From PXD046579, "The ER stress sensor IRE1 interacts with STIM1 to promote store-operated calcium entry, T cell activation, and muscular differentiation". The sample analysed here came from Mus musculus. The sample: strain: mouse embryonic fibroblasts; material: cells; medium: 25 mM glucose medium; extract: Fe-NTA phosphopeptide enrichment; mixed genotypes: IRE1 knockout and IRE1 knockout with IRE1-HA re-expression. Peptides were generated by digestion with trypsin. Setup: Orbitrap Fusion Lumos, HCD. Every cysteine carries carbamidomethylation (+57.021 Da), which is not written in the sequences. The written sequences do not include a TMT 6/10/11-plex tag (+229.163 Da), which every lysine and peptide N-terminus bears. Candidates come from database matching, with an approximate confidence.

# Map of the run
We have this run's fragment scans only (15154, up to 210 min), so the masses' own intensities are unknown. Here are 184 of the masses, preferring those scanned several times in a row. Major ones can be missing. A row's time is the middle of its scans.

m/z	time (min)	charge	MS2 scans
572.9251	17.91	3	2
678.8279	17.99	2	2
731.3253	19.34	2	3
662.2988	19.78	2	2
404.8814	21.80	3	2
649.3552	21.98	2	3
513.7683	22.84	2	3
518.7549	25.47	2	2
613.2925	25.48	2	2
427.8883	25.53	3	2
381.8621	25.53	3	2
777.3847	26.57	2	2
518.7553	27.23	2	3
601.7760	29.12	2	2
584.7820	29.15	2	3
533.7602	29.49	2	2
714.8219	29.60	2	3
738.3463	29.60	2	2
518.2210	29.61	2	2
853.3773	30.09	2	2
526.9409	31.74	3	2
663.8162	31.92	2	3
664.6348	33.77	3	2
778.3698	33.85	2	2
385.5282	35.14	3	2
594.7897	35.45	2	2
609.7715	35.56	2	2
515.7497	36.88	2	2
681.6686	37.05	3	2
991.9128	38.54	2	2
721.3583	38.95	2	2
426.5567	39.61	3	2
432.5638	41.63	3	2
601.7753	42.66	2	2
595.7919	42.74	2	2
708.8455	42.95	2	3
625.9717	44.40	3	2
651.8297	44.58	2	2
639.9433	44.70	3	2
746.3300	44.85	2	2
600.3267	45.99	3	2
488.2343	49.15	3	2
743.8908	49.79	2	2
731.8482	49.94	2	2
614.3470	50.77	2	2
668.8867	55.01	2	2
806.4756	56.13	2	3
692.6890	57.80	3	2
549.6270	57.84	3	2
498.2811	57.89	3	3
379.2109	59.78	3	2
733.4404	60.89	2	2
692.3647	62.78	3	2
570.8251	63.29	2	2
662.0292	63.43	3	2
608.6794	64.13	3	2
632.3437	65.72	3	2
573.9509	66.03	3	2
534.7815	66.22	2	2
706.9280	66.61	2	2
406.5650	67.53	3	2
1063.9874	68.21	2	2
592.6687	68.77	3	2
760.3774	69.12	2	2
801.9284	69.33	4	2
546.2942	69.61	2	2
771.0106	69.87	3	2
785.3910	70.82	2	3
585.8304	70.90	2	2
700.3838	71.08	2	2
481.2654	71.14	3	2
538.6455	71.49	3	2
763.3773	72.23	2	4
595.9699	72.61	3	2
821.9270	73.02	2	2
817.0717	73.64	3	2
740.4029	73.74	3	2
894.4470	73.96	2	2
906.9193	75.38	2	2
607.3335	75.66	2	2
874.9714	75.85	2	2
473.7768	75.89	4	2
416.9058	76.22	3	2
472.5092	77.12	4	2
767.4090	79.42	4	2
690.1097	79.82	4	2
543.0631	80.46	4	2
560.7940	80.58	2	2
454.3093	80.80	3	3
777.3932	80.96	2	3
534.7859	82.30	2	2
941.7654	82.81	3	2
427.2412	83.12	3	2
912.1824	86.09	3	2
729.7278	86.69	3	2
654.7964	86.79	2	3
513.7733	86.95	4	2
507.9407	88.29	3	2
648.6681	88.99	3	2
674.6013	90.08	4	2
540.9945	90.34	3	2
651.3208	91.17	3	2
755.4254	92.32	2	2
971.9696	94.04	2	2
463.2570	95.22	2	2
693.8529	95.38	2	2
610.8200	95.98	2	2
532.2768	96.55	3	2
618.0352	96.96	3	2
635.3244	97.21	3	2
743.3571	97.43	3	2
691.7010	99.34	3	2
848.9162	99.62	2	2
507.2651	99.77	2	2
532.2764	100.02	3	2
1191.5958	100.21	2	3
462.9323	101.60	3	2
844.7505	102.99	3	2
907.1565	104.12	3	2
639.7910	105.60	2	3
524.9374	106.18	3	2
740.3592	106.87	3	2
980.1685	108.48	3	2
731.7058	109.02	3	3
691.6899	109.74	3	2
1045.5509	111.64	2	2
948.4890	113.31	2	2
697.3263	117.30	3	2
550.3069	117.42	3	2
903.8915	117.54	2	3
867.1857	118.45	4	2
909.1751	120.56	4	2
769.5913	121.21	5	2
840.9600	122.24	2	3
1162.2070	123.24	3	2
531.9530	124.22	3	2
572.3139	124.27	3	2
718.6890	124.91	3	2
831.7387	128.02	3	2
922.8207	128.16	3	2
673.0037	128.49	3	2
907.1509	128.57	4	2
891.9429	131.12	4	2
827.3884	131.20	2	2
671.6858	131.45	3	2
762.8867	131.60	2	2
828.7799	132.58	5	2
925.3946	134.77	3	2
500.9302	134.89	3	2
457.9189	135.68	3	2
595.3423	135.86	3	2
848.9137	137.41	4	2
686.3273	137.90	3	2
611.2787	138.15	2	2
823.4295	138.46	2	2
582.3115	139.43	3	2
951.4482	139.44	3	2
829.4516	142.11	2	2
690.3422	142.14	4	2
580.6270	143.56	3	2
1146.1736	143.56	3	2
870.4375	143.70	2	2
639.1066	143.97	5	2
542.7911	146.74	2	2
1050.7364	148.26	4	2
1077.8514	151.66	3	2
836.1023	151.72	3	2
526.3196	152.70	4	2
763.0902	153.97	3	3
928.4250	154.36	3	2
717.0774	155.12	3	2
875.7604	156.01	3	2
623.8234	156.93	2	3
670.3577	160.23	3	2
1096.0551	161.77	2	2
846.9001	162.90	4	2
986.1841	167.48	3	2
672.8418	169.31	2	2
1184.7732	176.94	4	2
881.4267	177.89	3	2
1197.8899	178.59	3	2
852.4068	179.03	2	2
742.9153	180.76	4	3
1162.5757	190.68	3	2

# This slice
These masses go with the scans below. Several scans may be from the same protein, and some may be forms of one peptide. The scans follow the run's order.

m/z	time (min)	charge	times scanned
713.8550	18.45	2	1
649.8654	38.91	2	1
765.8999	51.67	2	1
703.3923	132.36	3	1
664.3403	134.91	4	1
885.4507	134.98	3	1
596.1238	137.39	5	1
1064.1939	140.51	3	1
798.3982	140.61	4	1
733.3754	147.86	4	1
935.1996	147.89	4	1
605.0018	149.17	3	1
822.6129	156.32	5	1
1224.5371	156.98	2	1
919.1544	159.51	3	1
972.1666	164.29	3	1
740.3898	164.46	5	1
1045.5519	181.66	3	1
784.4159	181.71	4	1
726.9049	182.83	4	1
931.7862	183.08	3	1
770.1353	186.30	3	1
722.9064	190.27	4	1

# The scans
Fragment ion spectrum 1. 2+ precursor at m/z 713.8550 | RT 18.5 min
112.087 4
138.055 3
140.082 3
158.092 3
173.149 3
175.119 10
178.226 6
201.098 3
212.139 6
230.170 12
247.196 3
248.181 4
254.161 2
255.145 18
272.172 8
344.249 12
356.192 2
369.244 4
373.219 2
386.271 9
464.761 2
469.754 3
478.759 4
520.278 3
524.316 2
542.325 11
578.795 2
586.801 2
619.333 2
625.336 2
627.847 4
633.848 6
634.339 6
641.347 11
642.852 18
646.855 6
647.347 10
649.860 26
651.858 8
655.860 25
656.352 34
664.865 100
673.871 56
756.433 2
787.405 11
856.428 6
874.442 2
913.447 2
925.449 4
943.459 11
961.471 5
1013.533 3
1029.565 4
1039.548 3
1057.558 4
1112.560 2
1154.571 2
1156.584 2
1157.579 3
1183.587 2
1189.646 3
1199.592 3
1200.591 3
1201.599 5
Sequences that fit:
1. RSS(ph)GGGAATTPR: 60%
2. RS(ph)SGGGAATTPR: 35%
Fragment matches for the first candidate:
175.119,y1
272.172,y2
373.219,y3
787.405,y9
386.271,b1
158.092,y1-NH3
254.161,y2-H2O
255.145,y2-NH3
356.192,y3-NH3
856.428,y10-H3PO4
943.459,y11-H3PO4
542.325,b3-H3PO4
478.759,b9-H3PO4²⁺
1057.558,b10-H3PO4
664.865,p-H3PO4²⁺
112.087,R-NH3 immonium
230.170,intact tag

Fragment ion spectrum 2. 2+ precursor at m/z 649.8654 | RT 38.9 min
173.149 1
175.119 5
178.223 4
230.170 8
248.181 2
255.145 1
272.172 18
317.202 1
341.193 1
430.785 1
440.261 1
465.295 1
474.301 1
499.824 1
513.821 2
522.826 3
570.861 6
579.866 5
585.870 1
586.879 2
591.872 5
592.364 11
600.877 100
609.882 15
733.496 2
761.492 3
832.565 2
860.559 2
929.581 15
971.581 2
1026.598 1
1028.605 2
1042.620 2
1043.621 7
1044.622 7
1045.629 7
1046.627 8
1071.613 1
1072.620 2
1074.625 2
Sequences that fit:
1. SSKVS(ph)PR: 99%
Fragment matches:
175.119,y1
272.172,y2
317.202,b1
761.492,b3
860.559,b4
430.785,b4²⁺
255.145,y2-NH3
341.193,y3-H3PO4
440.261,y4-H3PO4
929.581,b5-H3PO4
465.295,b5-H3PO4²⁺
513.821,b6-H3PO4²⁺
733.496,a3
832.565,a4
600.877,p-H3PO4²⁺
230.170,intact tag

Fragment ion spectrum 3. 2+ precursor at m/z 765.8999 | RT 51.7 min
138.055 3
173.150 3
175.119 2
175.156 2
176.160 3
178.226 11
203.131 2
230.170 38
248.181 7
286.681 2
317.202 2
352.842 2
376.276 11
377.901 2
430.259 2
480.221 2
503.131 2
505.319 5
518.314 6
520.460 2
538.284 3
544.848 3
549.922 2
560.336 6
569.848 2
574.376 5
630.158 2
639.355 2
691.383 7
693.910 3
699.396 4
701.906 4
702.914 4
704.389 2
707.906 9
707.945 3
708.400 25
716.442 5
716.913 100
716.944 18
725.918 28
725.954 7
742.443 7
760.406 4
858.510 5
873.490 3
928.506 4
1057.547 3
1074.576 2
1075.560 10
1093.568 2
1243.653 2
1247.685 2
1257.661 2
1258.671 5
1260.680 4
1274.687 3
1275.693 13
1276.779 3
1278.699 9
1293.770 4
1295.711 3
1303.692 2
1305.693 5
Sequences that fit:
1. SSRLS(ph)GEEK: 99%
Fragment matches:
376.276,y1
505.319,y2
691.383,y4
317.202,b1
560.336,b3
760.406,y5-H3PO4
873.490,y6-H3PO4
742.443,b5-H3PO4
928.506,b7-H3PO4
1057.547,b8-H3PO4
716.913,p-H3PO4²⁺
230.170,intact tag

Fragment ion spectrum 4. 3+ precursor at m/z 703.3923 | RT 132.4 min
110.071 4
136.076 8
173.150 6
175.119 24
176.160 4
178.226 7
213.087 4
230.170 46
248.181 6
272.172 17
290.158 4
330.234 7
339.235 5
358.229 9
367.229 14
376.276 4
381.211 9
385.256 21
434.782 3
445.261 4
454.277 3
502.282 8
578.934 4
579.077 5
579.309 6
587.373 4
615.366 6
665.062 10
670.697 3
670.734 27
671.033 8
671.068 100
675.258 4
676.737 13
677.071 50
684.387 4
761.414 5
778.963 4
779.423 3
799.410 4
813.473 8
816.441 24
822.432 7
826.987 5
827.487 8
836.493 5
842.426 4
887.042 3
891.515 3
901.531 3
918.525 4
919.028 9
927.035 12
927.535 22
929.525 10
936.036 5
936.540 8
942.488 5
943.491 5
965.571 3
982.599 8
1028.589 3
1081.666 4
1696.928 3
Sequences that fit:
1. QSGLSNLVNGKS(ph)PIR: 99%
Fragment matches:
175.119,y1
385.256,y3
358.229,b1
445.261,b2
502.282,b3
615.366,b4
816.441,b6
929.525,b7
1028.589,b8
778.963,b11²⁺
454.277,y4-H3PO4
434.782,y6-H3PO4²⁺
982.599,y7-H3PO4
1081.666,y8-H3PO4
826.987,y14-H3PO4²⁺
684.387,b5-H2O
799.410,b6-NH3
813.473,b12-H3PO4²⁺
330.234,a1
587.373,a4
901.531,a7
670.734,p-H3PO4³⁺
230.170,intact tag
827.487,y14-H3PO4²⁺ 13C

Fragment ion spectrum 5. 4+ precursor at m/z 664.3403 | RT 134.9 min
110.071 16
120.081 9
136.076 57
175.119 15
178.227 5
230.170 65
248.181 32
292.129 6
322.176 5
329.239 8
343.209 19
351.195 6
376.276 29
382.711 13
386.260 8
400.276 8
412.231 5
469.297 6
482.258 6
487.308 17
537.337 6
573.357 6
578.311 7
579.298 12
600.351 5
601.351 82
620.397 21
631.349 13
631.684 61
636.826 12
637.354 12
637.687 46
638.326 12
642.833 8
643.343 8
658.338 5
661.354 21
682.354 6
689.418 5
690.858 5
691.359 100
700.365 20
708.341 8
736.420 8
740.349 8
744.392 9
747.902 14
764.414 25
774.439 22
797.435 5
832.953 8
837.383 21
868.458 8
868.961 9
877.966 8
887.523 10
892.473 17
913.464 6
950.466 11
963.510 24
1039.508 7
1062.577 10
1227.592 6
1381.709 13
Sequences that fit:
1. VGTNYQAVIPECKPES(ph)PAR: 99%
Fragment matches:
175.119,y1
343.209,y3
740.349,y10²⁺
329.239,b1
386.260,b2
487.308,b3
601.351,b4
764.414,b5
892.473,b6
963.510,b7
1062.577,b8
412.231,y4-H3PO4
638.326,y6-H3PO4
578.311,y8-H3PO4²⁺
642.833,y9-H3PO4²⁺
1381.709,y10-H3PO4
691.359,y10-H3PO4²⁺
747.902,y11-H3PO4²⁺
797.435,y12-H3PO4²⁺
832.953,y13-H3PO4²⁺
469.297,b3-H2O
573.357,a4
736.420,a5
292.129,internal YQ
744.392,internal PECK
136.076,Y immonium
230.170,intact tag

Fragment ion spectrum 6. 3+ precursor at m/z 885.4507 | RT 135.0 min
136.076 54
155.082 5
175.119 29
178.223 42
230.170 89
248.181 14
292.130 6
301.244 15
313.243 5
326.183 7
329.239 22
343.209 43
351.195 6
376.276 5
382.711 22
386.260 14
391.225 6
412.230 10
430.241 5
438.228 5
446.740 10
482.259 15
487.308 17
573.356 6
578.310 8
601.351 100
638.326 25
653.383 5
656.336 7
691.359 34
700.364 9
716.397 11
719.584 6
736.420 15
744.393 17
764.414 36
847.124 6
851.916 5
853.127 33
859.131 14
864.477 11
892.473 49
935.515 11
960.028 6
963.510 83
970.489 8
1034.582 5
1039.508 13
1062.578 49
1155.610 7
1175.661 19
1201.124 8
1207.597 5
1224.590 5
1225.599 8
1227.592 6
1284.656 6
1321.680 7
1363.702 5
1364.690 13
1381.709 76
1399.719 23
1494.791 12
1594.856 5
The same neutral mass as scan 5, at another charge and at about the same time. Recurring here: that scan's b3, b4, b5, b6, b7, b8, y1 and y3.
Sequences that fit:
1. VGTNYQAVIPECKPES(ph)PAR: 99%
Fragment matches:
175.119,y1
343.209,y3
329.239,b1
386.260,b2
487.308,b3
601.351,b4
764.414,b5
892.473,b6
963.510,b7
1062.578,b8
1175.661,b9
960.028,b13²⁺
326.183,y3-NH3
412.230,y4-H3PO4
638.326,y6-H3PO4
1155.610,y8-H3PO4
578.310,y8-H3PO4²⁺
1284.656,y9-H3PO4
1381.709,y10-H3PO4
691.359,y10-H3PO4²⁺
1494.791,y11-H3PO4
301.244,a1
573.356,a4
736.420,a5
864.477,a6
935.515,a7
1034.582,a8
292.130,internal YQ
744.393,internal PECK
970.489,internal PECKPE
136.076,Y immonium
230.170,intact tag

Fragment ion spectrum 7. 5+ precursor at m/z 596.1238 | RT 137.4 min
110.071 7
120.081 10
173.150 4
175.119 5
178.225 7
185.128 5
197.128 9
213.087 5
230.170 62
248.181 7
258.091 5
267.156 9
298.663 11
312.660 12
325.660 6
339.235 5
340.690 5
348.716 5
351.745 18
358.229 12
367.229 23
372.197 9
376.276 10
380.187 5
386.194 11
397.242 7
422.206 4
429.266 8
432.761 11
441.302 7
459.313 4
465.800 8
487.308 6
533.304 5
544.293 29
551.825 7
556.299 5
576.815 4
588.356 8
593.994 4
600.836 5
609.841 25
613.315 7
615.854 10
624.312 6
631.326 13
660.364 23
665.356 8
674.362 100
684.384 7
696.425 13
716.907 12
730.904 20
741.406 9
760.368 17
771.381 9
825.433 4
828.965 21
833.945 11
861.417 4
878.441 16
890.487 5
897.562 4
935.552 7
Sequences that fit:
1. HPCFIIAEIGQNHQGDIDVAKR: 99%
Fragment matches:
175.119,y1
351.745,y4²⁺
465.800,y6²⁺
551.825,y8²⁺
615.854,y9²⁺
741.406,y11²⁺
833.945,y13²⁺
556.299,y13³⁺
890.487,y14²⁺
593.994,y14³⁺
367.229,b1
624.312,b3
312.660,b3²⁺
771.381,b4
386.194,b4²⁺
825.433,y13-NH3²⁺
339.235,a1
631.326,internal PCFII
110.071,H immonium
120.081,F immonium
230.170,intact tag

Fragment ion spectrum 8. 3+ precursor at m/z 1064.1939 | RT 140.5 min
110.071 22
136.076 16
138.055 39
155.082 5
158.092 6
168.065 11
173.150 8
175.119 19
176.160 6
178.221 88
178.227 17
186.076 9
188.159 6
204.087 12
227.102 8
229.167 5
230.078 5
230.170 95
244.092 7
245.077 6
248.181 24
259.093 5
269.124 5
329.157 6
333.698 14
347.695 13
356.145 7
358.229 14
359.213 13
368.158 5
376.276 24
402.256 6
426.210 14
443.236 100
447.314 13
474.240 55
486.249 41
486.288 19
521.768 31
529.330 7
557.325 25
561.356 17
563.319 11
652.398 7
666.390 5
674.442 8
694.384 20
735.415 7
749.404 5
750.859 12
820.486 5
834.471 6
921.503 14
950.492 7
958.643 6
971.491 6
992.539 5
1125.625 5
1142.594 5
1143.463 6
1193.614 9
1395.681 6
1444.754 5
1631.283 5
Sequences that fit:
1. EDPQKS(ph)PAGFSLSDSNASCINAK: 99%
Fragment matches:
376.276,y1
447.314,y2
561.356,y3
674.442,y4
834.471,y5
921.503,y6
992.539,y7
1193.614,y9
1395.681,y11
359.213,b1
474.240,b2
1125.625,b6-H3PO4
563.319,b6-H3PO4²⁺
749.404,b10-H3PO4²⁺
950.492,b14-H3PO4²⁺
230.170,intact tag

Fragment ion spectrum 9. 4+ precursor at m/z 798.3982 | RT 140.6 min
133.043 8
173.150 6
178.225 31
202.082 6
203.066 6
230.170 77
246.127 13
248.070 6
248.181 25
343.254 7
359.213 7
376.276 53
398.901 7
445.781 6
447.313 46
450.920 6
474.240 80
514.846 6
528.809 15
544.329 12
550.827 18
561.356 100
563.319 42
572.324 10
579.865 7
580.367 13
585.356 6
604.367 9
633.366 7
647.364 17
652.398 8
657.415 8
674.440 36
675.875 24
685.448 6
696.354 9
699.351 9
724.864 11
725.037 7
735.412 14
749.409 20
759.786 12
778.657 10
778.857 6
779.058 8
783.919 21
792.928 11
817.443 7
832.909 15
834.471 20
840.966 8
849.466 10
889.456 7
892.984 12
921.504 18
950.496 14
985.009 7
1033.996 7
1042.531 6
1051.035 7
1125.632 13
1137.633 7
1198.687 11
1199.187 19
Same neutral mass as scan 8, in a different charge state and at about the same time. The peaks in common include that scan's b1, b2, y1, y2, y3, y4, y5 and y6.
Sequences that fit:
1. EDPQKS(ph)PAGFSLSDSNASCINAK: 99%
Fragment matches:
376.276,y1
447.313,y2
561.356,y3
674.440,y4
834.471,y5
921.504,y6
359.213,b1
474.240,b2
699.351,b4
528.809,b5²⁺
696.354,b8²⁺
724.864,b9²⁺
544.329,y3-NH3
657.415,y4-NH3
817.443,y5-NH3
1125.632,b6-H3PO4
563.319,b6-H3PO4²⁺
647.364,b8-H3PO4²⁺
675.875,b9-H3PO4²⁺
749.409,b10-H3PO4²⁺
792.928,b11-H3PO4²⁺
832.909,b11-H2O²⁺
849.466,b12-H3PO4²⁺
889.456,b12-H2O²⁺
892.984,b13-H3PO4²⁺
950.496,b14-H3PO4²⁺
1033.996,b15-H2O²⁺
1051.035,b16-H3PO4²⁺
202.082,internal SN
203.066,internal SD
248.070,internal SC
133.043,C(cam) immonium
230.170,intact tag

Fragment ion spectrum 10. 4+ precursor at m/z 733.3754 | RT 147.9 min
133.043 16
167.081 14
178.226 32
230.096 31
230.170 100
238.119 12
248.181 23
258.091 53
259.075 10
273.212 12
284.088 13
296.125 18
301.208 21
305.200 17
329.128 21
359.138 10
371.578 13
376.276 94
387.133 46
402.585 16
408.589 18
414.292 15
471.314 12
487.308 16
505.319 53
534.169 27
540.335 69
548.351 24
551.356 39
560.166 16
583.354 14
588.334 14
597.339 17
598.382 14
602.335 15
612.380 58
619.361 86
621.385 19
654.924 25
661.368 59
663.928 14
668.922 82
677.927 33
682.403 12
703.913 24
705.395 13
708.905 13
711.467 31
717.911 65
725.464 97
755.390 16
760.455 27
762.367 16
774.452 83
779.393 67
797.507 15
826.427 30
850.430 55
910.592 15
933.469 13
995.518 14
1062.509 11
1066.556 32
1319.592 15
Sequences that fit:
1. ALGS(ph)PTKQLLPCEM(ox)ACNEK: 98%
Fragment matches:
376.276,y1
505.319,y2
619.361,y3
779.393,y4
850.430,y5
301.208,b1
414.292,b2
471.314,b3
597.339,b7²⁺
661.368,b8²⁺
717.911,b9²⁺
774.452,b10²⁺
487.308,y2-H2O
602.335,y3-NH3
762.367,y4-NH3
933.469,y6-CH4SO
1062.509,y7-CH4SO
1319.592,y9-CH4SO
540.335,b4-H3PO4
548.351,b7-H3PO4²⁺
588.334,b7-H2O²⁺
612.380,b8-H3PO4²⁺
668.922,b9-H3PO4²⁺
708.905,b9-H2O²⁺
725.464,b10-H3PO4²⁺
273.212,a1
230.096,internal PC-CO
258.091,internal PC
387.133,internal PCE
534.169,internal PCEM(ox)
797.507,internal PTKQL
910.592,internal PTKQLL
133.043,C(cam) immonium
230.170,intact tag

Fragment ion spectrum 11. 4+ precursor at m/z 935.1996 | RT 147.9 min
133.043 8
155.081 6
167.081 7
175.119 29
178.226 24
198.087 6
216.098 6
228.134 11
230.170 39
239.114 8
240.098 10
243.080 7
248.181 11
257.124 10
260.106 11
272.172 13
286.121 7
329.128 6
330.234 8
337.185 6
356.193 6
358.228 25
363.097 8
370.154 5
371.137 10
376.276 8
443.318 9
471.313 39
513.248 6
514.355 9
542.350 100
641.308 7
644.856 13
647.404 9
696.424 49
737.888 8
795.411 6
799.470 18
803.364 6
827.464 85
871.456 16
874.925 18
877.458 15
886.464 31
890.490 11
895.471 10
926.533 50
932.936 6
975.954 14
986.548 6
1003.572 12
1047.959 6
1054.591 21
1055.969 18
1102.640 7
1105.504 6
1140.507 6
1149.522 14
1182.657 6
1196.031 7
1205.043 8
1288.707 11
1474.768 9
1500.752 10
Sequences that fit:
1. QLAPGMVQQMQSVCSDCNGEGEVINEKDR: 99%
Fragment matches:
175.119,y1
647.404,y3
890.490,y5
1003.572,y6
1102.640,y7
1288.707,y9
644.856,y9²⁺
1474.768,y11
737.888,y11²⁺
874.925,y13²⁺
975.954,y15²⁺
1055.969,y16²⁺
1105.504,y17²⁺
358.228,b1
471.313,b2
542.350,b3
696.424,b5
827.464,b6
926.533,b7
1054.591,b8
1182.657,b9
986.548,y6-NH3
1140.507,y18-NH3²⁺
330.234,a1
443.318,a2
514.355,a3
799.470,a6
155.081,internal PG
198.087,internal QS-H2O
216.098,internal QS
228.134,internal VQ
257.124,internal QQ
260.106,internal QM
286.121,internal PGM
356.193,internal VQQ
363.097,internal CSD
513.248,internal PGMVQ
641.308,internal PGMVQQ
133.043,C(cam) immonium
230.170,intact tag

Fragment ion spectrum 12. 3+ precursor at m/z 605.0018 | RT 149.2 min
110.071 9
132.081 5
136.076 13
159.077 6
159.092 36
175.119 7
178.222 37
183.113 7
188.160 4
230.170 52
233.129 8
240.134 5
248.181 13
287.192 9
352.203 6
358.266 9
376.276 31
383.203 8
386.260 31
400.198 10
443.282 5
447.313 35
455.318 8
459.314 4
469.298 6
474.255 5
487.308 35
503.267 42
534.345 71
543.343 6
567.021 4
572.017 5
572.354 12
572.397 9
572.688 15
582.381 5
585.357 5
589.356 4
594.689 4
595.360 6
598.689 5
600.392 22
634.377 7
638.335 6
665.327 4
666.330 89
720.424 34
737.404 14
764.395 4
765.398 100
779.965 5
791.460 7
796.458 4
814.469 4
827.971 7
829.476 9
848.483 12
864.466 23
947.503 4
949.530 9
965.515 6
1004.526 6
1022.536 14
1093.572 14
Sequences that fit:
1. SADYVVTGAWSAK: 99%
Fragment matches:
376.276,y1
447.313,y2
534.345,y3
720.424,y4
791.460,y5
848.483,y6
949.530,y7
503.267,b3
666.330,b4
765.398,b5
864.466,b6
965.515,b7
1022.536,b8
1093.572,b9
358.266,y1-H2O
352.203,y4-NH3²⁺
947.503,b7-H2O
1004.526,b8-H2O
638.335,a4
737.404,a5
159.077,internal TG
136.076,Y immonium
159.092,W immonium
230.170,intact tag

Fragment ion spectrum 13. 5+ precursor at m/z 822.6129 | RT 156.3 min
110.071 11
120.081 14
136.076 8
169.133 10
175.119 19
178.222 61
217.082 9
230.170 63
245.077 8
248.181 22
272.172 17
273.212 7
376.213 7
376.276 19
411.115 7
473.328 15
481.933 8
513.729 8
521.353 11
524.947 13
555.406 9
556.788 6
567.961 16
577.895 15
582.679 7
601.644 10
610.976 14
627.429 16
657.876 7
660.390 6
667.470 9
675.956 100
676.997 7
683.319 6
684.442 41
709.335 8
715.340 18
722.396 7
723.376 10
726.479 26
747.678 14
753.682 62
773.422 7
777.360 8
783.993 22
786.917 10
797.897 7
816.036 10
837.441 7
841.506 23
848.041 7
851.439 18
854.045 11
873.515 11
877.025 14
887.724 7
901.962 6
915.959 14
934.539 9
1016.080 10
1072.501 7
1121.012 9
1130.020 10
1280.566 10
Sequences that fit:
1. RPSKEEEEEEEES(ph)DDADDTPVLKPVSLLR: 99%
Fragment matches:
175.119,y1
684.442,y6
521.353,y7²⁺
577.895,y8²⁺
627.429,y9²⁺
675.956,y10²⁺
726.479,y11²⁺
783.993,y12²⁺
841.506,y13²⁺
877.025,y14²⁺
934.539,y15²⁺
657.876,b7²⁺
722.396,b8²⁺
481.933,b8³⁺
786.917,b9²⁺
524.947,b9³⁺
851.439,b10²⁺
567.961,b10³⁺
915.959,b11²⁺
610.976,b11³⁺
1072.501,b14-H3PO4²⁺
1130.020,b15-H3PO4²⁺
1280.566,b18-H3PO4²⁺
217.082,internal DT
667.470,internal PVLK
230.170,intact tag

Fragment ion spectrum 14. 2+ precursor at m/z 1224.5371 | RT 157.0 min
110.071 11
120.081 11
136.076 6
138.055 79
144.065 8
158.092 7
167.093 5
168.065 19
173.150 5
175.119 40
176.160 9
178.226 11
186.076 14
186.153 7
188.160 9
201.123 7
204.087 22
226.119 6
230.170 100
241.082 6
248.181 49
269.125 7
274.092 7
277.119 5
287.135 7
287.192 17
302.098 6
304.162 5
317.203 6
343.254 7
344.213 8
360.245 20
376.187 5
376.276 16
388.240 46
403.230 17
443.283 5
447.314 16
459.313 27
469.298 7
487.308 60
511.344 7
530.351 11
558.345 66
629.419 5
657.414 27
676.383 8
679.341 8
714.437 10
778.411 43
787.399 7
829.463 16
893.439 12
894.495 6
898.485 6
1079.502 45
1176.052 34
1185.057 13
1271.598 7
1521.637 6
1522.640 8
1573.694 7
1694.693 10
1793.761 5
Sequences that fit:
1. GTVAVGDS(ph)EEDGEDVFEVER: 99%
Fragment matches:
175.119,y1
304.162,y2
403.230,y3
679.341,y5
778.411,y6
893.439,y7
1079.502,y9
287.192,b1
388.240,b2
487.308,b3
558.345,b4
657.414,b5
714.437,b6
829.463,b7
158.092,y1-NH3
287.135,y2-NH3
1521.637,y13-H3PO4
469.298,b3-H2O
898.485,b8-H3PO4
1271.598,b11-H3PO4
360.245,a2
459.313,a3
530.351,a4
629.419,a5
201.123,internal TV
277.119,internal FE
302.098,internal EDG
376.187,internal VFE
120.081,F immonium
230.170,intact tag
1522.640,y13-H3PO4 13C

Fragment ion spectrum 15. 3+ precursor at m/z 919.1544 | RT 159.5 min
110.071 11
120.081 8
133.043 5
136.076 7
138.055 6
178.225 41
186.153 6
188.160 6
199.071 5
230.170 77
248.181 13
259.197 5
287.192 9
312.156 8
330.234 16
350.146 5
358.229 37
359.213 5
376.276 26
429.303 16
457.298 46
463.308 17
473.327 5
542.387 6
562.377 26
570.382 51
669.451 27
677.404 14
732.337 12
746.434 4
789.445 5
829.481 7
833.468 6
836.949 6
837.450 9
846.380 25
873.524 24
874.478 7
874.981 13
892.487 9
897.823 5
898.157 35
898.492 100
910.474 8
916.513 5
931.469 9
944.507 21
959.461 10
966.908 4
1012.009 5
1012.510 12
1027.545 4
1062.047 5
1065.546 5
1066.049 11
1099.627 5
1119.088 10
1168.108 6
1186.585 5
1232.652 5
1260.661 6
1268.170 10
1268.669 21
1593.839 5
Sequences that fit:
1. GAVLVCDM(ox)SSNFLSRPVDVSK: 99%
Fragment matches:
376.276,y1
463.308,y2
562.377,y3
677.404,y4
873.524,y6
789.445,y12²⁺
287.192,b1
358.229,b2
457.298,b3
570.382,b4
669.451,b5
829.481,b6
944.507,b7
1099.627,y8-NH3
1027.545,b8-CH4SO
259.197,a1
330.234,a2
429.303,a3
542.387,a4
916.513,a7
897.823,p-CH4SO³⁺
312.156,internal PVD
120.081,F immonium
133.043,C(cam) immonium
230.170,intact tag

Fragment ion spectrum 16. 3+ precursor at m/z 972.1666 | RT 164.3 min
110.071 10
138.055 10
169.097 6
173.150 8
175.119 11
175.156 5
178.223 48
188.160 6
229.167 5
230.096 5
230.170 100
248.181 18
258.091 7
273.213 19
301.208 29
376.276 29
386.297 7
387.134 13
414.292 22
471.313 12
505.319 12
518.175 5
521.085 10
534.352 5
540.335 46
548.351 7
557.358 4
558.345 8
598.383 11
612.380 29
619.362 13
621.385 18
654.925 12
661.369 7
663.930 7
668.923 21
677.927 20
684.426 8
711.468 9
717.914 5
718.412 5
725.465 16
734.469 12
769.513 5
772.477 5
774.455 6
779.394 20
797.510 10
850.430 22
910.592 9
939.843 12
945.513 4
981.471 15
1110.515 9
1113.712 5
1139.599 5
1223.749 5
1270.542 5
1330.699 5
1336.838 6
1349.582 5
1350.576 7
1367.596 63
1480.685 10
Against scan 10, this peptide measures about 15.99 Da lighter. The peaks in common include scan 10's b8²⁺, b9²⁺, b10²⁺, y1, y2, y3, y4 and y5.
Sequences that fit:
1. ALGS(ph)PTKQLLPCEMACNEK: 65%
2. ALGSPT(ph)KQLLPCEMACNEK: 35%
Fragment matches for the first candidate:
376.276,y1
505.319,y2
619.362,y3
779.394,y4
850.430,y5
981.471,y6
1110.515,y7
1270.542,y8
1367.596,y9
1480.685,y10
301.208,b1
414.292,b2
471.313,b3
661.369,b8²⁺
717.914,b9²⁺
774.455,b10²⁺
1349.582,y9-H2O
1350.576,y9-NH3
540.335,b4-H3PO4
548.351,b7-H3PO4²⁺
1223.749,b8-H3PO4
612.380,b8-H3PO4²⁺
1336.838,b9-H3PO4
668.923,b9-H3PO4²⁺
725.465,b10-H3PO4²⁺
273.213,a1
386.297,a2
230.096,internal PC-CO
258.091,internal PC
387.134,internal PCE
518.175,internal PCEM
684.426,internal PTKQ
797.510,internal PTKQL
910.592,internal PTKQLL
230.170,intact tag
718.412,b9²⁺ 13C

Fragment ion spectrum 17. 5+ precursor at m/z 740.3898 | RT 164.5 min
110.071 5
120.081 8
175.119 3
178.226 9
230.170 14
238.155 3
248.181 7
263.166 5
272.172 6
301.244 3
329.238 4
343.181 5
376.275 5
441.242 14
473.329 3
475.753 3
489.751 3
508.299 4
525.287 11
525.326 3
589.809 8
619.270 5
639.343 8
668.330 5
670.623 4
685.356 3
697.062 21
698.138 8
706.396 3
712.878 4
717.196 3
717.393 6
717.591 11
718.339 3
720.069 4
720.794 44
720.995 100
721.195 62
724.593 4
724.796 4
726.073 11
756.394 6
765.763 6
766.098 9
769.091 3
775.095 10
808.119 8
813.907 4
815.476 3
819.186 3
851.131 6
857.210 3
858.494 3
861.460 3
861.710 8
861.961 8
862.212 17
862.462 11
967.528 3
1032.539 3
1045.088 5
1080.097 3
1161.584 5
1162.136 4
Sequences that fit:
1. VFTESEKRPLSIQDSFVEVS(ph)PVCPRPR: 99%
Fragment matches:
175.119,y1
272.172,y2
525.326,y4
263.166,y4²⁺
685.356,y5
343.181,y5²⁺
441.242,y7²⁺
329.238,b1
706.396,b4
1045.088,b14²⁺
697.062,b14³⁺
726.073,b15³⁺
1162.136,b16²⁺
775.095,b16³⁺
808.119,b17³⁺
851.131,b18³⁺
508.299,y4-NH3
668.330,y5-NH3
475.753,y8-H3PO4²⁺
525.287,y9-H3PO4²⁺
589.809,y10-H3PO4²⁺
639.343,y11-H3PO4²⁺
712.878,y12-H3PO4²⁺
756.394,y13-H3PO4²⁺
813.907,y14-H3PO4²⁺
858.494,b11-NH3²⁺
1080.097,b15-NH3²⁺
301.244,a1
720.794,p-H3PO4⁵⁺
120.081,F immonium
230.170,intact tag
720.995,p-H3PO4⁵⁺ 13C
721.195,p-H3PO4⁵⁺ 13C2

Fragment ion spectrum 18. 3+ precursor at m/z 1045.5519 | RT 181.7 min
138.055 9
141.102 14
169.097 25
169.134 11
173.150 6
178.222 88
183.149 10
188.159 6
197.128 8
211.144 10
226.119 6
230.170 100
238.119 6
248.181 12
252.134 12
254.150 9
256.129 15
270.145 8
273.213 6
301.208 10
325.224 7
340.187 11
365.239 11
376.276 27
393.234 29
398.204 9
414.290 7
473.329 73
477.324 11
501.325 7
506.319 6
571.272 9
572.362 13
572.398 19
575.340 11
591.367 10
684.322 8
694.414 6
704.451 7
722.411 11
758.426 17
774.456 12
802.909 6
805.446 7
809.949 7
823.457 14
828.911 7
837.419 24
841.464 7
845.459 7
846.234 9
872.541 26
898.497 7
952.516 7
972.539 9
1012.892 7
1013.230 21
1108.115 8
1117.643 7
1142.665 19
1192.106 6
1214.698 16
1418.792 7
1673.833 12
Sequences that fit:
1. YLS(ph)FTPPEKDGFPSGTPALNTK: 60%
2. YLSFT(ph)PPEKDGFPSGTPALNTK: 40%
Fragment matches for the first candidate:
376.276,y1
477.324,y2
591.367,y3
704.451,y4
872.541,y6
1117.643,y9
1214.698,y10
1418.792,y12
393.234,b1
506.319,b2
575.340,b3-H3PO4
722.411,b4-H3PO4
823.457,b5-H3PO4
809.949,b10-H3PO4²⁺
365.239,a1
1012.892,p-H3PO4³⁺
238.119,internal GTP-H2O
252.134,internal TPA-H2O
256.129,internal GTP
270.145,internal TPA
230.170,intact tag
1013.230,p-H3PO4³⁺ 13C

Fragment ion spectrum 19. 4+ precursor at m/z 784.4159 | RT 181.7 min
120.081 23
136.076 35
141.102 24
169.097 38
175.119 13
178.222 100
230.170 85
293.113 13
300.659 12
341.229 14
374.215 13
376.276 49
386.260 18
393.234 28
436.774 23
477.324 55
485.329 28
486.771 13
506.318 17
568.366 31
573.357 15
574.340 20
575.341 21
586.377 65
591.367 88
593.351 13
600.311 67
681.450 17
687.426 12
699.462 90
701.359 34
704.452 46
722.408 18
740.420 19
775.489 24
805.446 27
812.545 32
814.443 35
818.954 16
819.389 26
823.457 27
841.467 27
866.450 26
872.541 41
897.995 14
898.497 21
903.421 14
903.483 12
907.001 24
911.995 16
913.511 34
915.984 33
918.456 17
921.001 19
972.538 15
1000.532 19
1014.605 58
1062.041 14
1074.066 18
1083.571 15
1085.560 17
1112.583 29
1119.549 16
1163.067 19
Sequences that fit:
1. YLSFTPPEKDGFPSGT(ph)PALNTK: 65%
2. YLSFTPPEKDGFPS(ph)GTPALNTK: 35%
Fragment matches for the first candidate:
376.276,y1
477.324,y2
591.367,y3
704.452,y4
775.489,y5
872.541,y6
436.774,y6²⁺
393.234,b1
506.318,b2
593.351,b3
740.420,b4
841.467,b5
818.954,b10²⁺
921.001,b12²⁺
573.357,y3-H2O
574.340,y3-NH3
687.426,y4-NH3
575.341,b3-H2O
722.408,b4-H2O
823.457,b5-H2O
911.995,b12-H2O²⁺
903.483,internal PEKDGF
120.081,F immonium
136.076,Y immonium
230.170,intact tag

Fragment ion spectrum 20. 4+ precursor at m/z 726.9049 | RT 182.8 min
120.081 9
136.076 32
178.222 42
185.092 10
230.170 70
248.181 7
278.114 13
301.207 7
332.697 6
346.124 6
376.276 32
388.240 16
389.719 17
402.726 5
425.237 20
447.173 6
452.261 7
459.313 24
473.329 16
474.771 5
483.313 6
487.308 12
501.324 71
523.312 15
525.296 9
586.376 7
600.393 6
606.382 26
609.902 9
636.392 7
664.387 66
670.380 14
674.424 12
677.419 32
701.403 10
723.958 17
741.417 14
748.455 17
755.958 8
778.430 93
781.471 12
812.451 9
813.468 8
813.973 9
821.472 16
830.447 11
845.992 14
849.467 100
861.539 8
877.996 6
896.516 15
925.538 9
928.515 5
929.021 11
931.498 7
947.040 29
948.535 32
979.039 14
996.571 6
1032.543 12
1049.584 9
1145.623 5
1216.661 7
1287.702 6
Sequences that fit:
1. ASLYNAVTTEDVEKLAAFM(ox)K: 99%
Fragment matches:
376.276,y1
523.312,y2
670.380,y3
741.417,y4
812.451,y5
925.538,y6
755.958,y9²⁺
813.468,y10²⁺
877.996,y11²⁺
928.515,y12²⁺
979.039,y13²⁺
301.207,b1
388.240,b2
501.324,b3
664.387,b4
778.430,b5
849.467,b6
948.535,b7
1049.584,b8
459.313,y2-CH4SO
606.382,y3-CH4SO
677.419,y4-CH4SO
748.455,y5-CH4SO
861.539,y6-CH4SO
723.958,y9-CH4SO²⁺
781.471,y10-CH4SO²⁺
845.992,y11-CH4SO²⁺
896.516,y12-CH4SO²⁺
947.040,y13-CH4SO²⁺
483.313,b3-H2O
473.329,a3
636.392,a4
821.472,a6
278.114,internal YN
346.124,internal TED
447.173,internal TTED
487.308,internal EK
586.376,internal VEK
600.393,internal EKL
701.403,internal DVEK
120.081,F immonium
136.076,Y immonium
230.170,intact tag
813.973,y10²⁺ 13C
929.021,y12²⁺ 13C

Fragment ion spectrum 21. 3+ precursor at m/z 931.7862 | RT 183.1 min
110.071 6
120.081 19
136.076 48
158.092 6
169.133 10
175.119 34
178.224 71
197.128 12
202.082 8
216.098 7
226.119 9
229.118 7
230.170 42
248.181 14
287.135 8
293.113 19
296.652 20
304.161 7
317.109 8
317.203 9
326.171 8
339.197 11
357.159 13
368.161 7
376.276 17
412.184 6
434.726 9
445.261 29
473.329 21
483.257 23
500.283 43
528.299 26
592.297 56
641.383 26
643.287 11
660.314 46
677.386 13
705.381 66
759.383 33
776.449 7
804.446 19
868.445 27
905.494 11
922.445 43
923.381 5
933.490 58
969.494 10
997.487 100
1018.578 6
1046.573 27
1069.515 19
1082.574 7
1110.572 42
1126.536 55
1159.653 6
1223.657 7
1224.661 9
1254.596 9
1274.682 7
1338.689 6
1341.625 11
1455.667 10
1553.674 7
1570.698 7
Sequences that fit:
1. SQM(ox)IYEIIDNSQGFYVCPVER: 99%
Fragment matches:
175.119,y1
304.161,y2
500.283,y4
660.314,y5
759.383,y6
922.445,y7
1069.515,y8
1126.536,y9
1254.596,y10
1341.625,y11
1455.667,y12
1570.698,y13
317.203,b1
445.261,b2
592.297,b3
705.381,b4
868.445,b5
997.487,b6
1110.572,b7
1223.657,b8
1338.689,b9
158.092,y1-NH3
287.135,y2-NH3
483.257,y4-NH3
643.287,y5-NH3
1553.674,y13-NH3
528.299,b3-CH4SO
641.383,b4-CH4SO
804.446,b5-CH4SO
933.490,b6-CH4SO
1046.573,b7-CH4SO
1159.653,b8-CH4SO
1274.682,b9-CH4SO
677.386,a4
969.494,a6
1082.574,a7
169.133,internal PV-CO
197.128,internal PV
202.082,internal NS
216.098,internal SQ
229.118,internal ID
293.113,internal YE
317.109,internal DNS
326.171,internal PVE
357.159,internal VCP
368.161,internal GFY
120.081,F immonium
136.076,Y immonium
230.170,intact tag
1224.661,b8 13C

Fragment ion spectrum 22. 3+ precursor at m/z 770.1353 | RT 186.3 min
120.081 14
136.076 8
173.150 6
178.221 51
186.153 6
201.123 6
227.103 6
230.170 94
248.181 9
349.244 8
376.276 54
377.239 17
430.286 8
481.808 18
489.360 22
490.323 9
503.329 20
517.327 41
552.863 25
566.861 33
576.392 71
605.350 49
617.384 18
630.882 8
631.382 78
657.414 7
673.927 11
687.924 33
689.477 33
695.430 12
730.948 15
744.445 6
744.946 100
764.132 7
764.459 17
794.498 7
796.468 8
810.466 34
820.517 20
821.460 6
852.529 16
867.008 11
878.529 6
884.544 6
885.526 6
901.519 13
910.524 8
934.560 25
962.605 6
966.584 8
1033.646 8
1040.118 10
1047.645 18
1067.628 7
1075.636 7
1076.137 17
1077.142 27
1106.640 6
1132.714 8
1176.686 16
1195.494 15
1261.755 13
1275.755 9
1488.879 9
Sequences that fit:
1. FLDKAVELNMISLK: 99%
Fragment matches:
376.276,y1
489.360,y2
576.392,y3
689.477,y4
820.517,y5
934.560,y6
1047.645,y7
1176.686,y8
1275.755,y9
852.529,y11²⁺
966.584,y13²⁺
377.239,b1
490.323,b2
605.350,b3
962.605,b4
481.808,b4²⁺
1033.646,b5
517.327,b5²⁺
1132.714,b6
566.861,b6²⁺
1261.755,b7
631.382,b7²⁺
687.924,b8²⁺
1488.879,b9
744.946,b9²⁺
810.466,b10²⁺
867.008,b11²⁺
910.524,b12²⁺
901.519,b12-H2O²⁺
349.244,a1
764.132,p-H2O³⁺
764.459,p-NH3³⁺
201.123,internal IS
657.414,internal LDKA
120.081,F immonium
230.170,intact tag

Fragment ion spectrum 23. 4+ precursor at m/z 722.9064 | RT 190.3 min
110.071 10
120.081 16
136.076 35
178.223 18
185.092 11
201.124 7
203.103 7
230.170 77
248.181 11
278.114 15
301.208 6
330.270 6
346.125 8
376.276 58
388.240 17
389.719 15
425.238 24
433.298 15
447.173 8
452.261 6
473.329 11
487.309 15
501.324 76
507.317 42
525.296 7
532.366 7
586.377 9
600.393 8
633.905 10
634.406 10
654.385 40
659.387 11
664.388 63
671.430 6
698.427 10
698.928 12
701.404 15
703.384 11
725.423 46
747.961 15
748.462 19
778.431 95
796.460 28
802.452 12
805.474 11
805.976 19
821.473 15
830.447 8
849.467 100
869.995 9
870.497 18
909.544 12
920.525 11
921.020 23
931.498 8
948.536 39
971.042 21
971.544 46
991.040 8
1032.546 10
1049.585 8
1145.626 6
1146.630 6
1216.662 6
Compared with scan 20, the neutral mass is about 15.99 Da lighter. Shared peaks include that scan's b2, b3, b4, b5, b6, b7, b8 and y1. Moved by the same mass: scan 20's y2 to 507.317, y3 to 654.385, y4 to 725.423, y5 to 796.460, y6 to 909.544.
Sequences that fit:
1. ASLYNAVTTEDVEKLAAFMK: 99%
Fragment matches:
376.276,y1
507.317,y2
654.385,y3
725.423,y4
796.460,y5
909.544,y6
633.905,y7²⁺
698.427,y8²⁺
747.961,y9²⁺
805.474,y10²⁺
869.995,y11²⁺
920.525,y12²⁺
971.042,y13²⁺
301.208,b1
388.240,b2
501.324,b3
664.388,b4
778.431,b5
849.467,b6
948.536,b7
1049.585,b8
473.329,a3
821.473,a6
185.092,internal TT-H2O
201.124,internal SL
203.103,internal TT
278.114,internal YN
346.125,internal TED
447.173,internal TTED
487.309,internal EK
586.377,internal VEK
600.393,internal EKL
671.430,internal EKLA
701.404,internal DVEK
120.081,F immonium
136.076,Y immonium
230.170,intact tag
634.406,y7²⁺ 13C
698.928,y8²⁺ 13C
748.462,y9²⁺ 13C
805.976,y10²⁺ 13C
870.497,y11²⁺ 13C
921.020,y12²⁺ 13C
971.544,y13²⁺ 13C

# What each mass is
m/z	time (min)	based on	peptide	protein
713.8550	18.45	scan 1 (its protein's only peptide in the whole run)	RSS(ph)GGGAATTPR (site uncertain)	Mex3d (rests on one peptide)
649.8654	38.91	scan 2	SSKVS(ph)PR	Nol8
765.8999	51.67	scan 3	SSRLS(ph)GEEK	Mphosph8
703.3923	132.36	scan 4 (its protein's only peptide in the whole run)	QSGLSNLVNGKS(ph)PIR	Trim33 (rests on one peptide)
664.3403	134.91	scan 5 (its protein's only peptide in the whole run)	VGTNYQAVIPECKPES(ph)PAR	Rcor2 (rests on one peptide)
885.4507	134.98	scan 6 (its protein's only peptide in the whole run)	VGTNYQAVIPECKPES(ph)PAR	Rcor2 (rests on one peptide)
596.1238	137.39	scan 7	HPCFIIAEIGQNHQGDIDVAKR	Nans
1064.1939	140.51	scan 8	EDPQKS(ph)PAGFSLSDSNASCINAK	Nol8
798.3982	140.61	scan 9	EDPQKS(ph)PAGFSLSDSNASCINAK	Nol8
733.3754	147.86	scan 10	ALGS(ph)PTKQLLPCEM(ox)ACNEK	Nans
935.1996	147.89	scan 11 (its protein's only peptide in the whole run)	QLAPGMVQQMQSVCSDCNGEGEVINEKDR	Dnaja2 (rests on one peptide)
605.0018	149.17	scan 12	SADYVVTGAWSAK	Psat1
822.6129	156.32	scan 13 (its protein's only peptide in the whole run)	RPSKEEEEEEEES(ph)DDADDTPVLKPVSLLR	Kat6a (rests on one peptide)
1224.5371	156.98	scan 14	GTVAVGDS(ph)EEDGEDVFEVER	Mphosph8
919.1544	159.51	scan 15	GAVLVCDM(ox)SSNFLSRPVDVSK	Psat1
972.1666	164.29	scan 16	ALGS(ph)PTKQLLPCEMACNEK (site uncertain)	Nans
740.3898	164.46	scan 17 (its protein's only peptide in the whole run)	VFTESEKRPLSIQDSFVEVS(ph)PVCPRPR	Sema4b (rests on one peptide)
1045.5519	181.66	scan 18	YLS(ph)FTPPEKDGFPSGTPALNTK (site uncertain)	Pak2
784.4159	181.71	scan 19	YLSFTPPEKDGFPSGT(ph)PALNTK (site uncertain)	Pak2
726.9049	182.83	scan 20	ASLYNAVTTEDVEKLAAFM(ox)K	Psat1
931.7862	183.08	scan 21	SQM(ox)IYEIIDNSQGFYVCPVER	Psat1
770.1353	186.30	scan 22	FLDKAVELNMISLK	Psat1
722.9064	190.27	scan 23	ASLYNAVTTEDVEKLAAFMK	Psat1

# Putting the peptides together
- Scans 2, 8 and 9: 2 peptides of Nucleolar protein 8 (Nol8, Q3UHX0). These scans cover residues 704-733 of its 1147 residues.
- Scans 3 and 14: 2 peptides of M-phase phosphoprotein 8 (Mphosph8, Q3TYA6). These scans cover residues 44-63 and 388-396 of its 858 residues.
- Scans 7, 10 and 16: 2 peptides of N-acetylneuraminate-9-phosphate synthase (Nans, Q99J77). These scans cover residues 17-38 and 272-290 of its 359 residues.
- Scans 12, 15, 20, 21, 22 and 23: 5 peptides of Phosphoserine aminotransferase (Psat1, Q99K85). These scans cover residues 98-110, 170-190, 275-295, 320-333 and 343-362 of its 370 residues.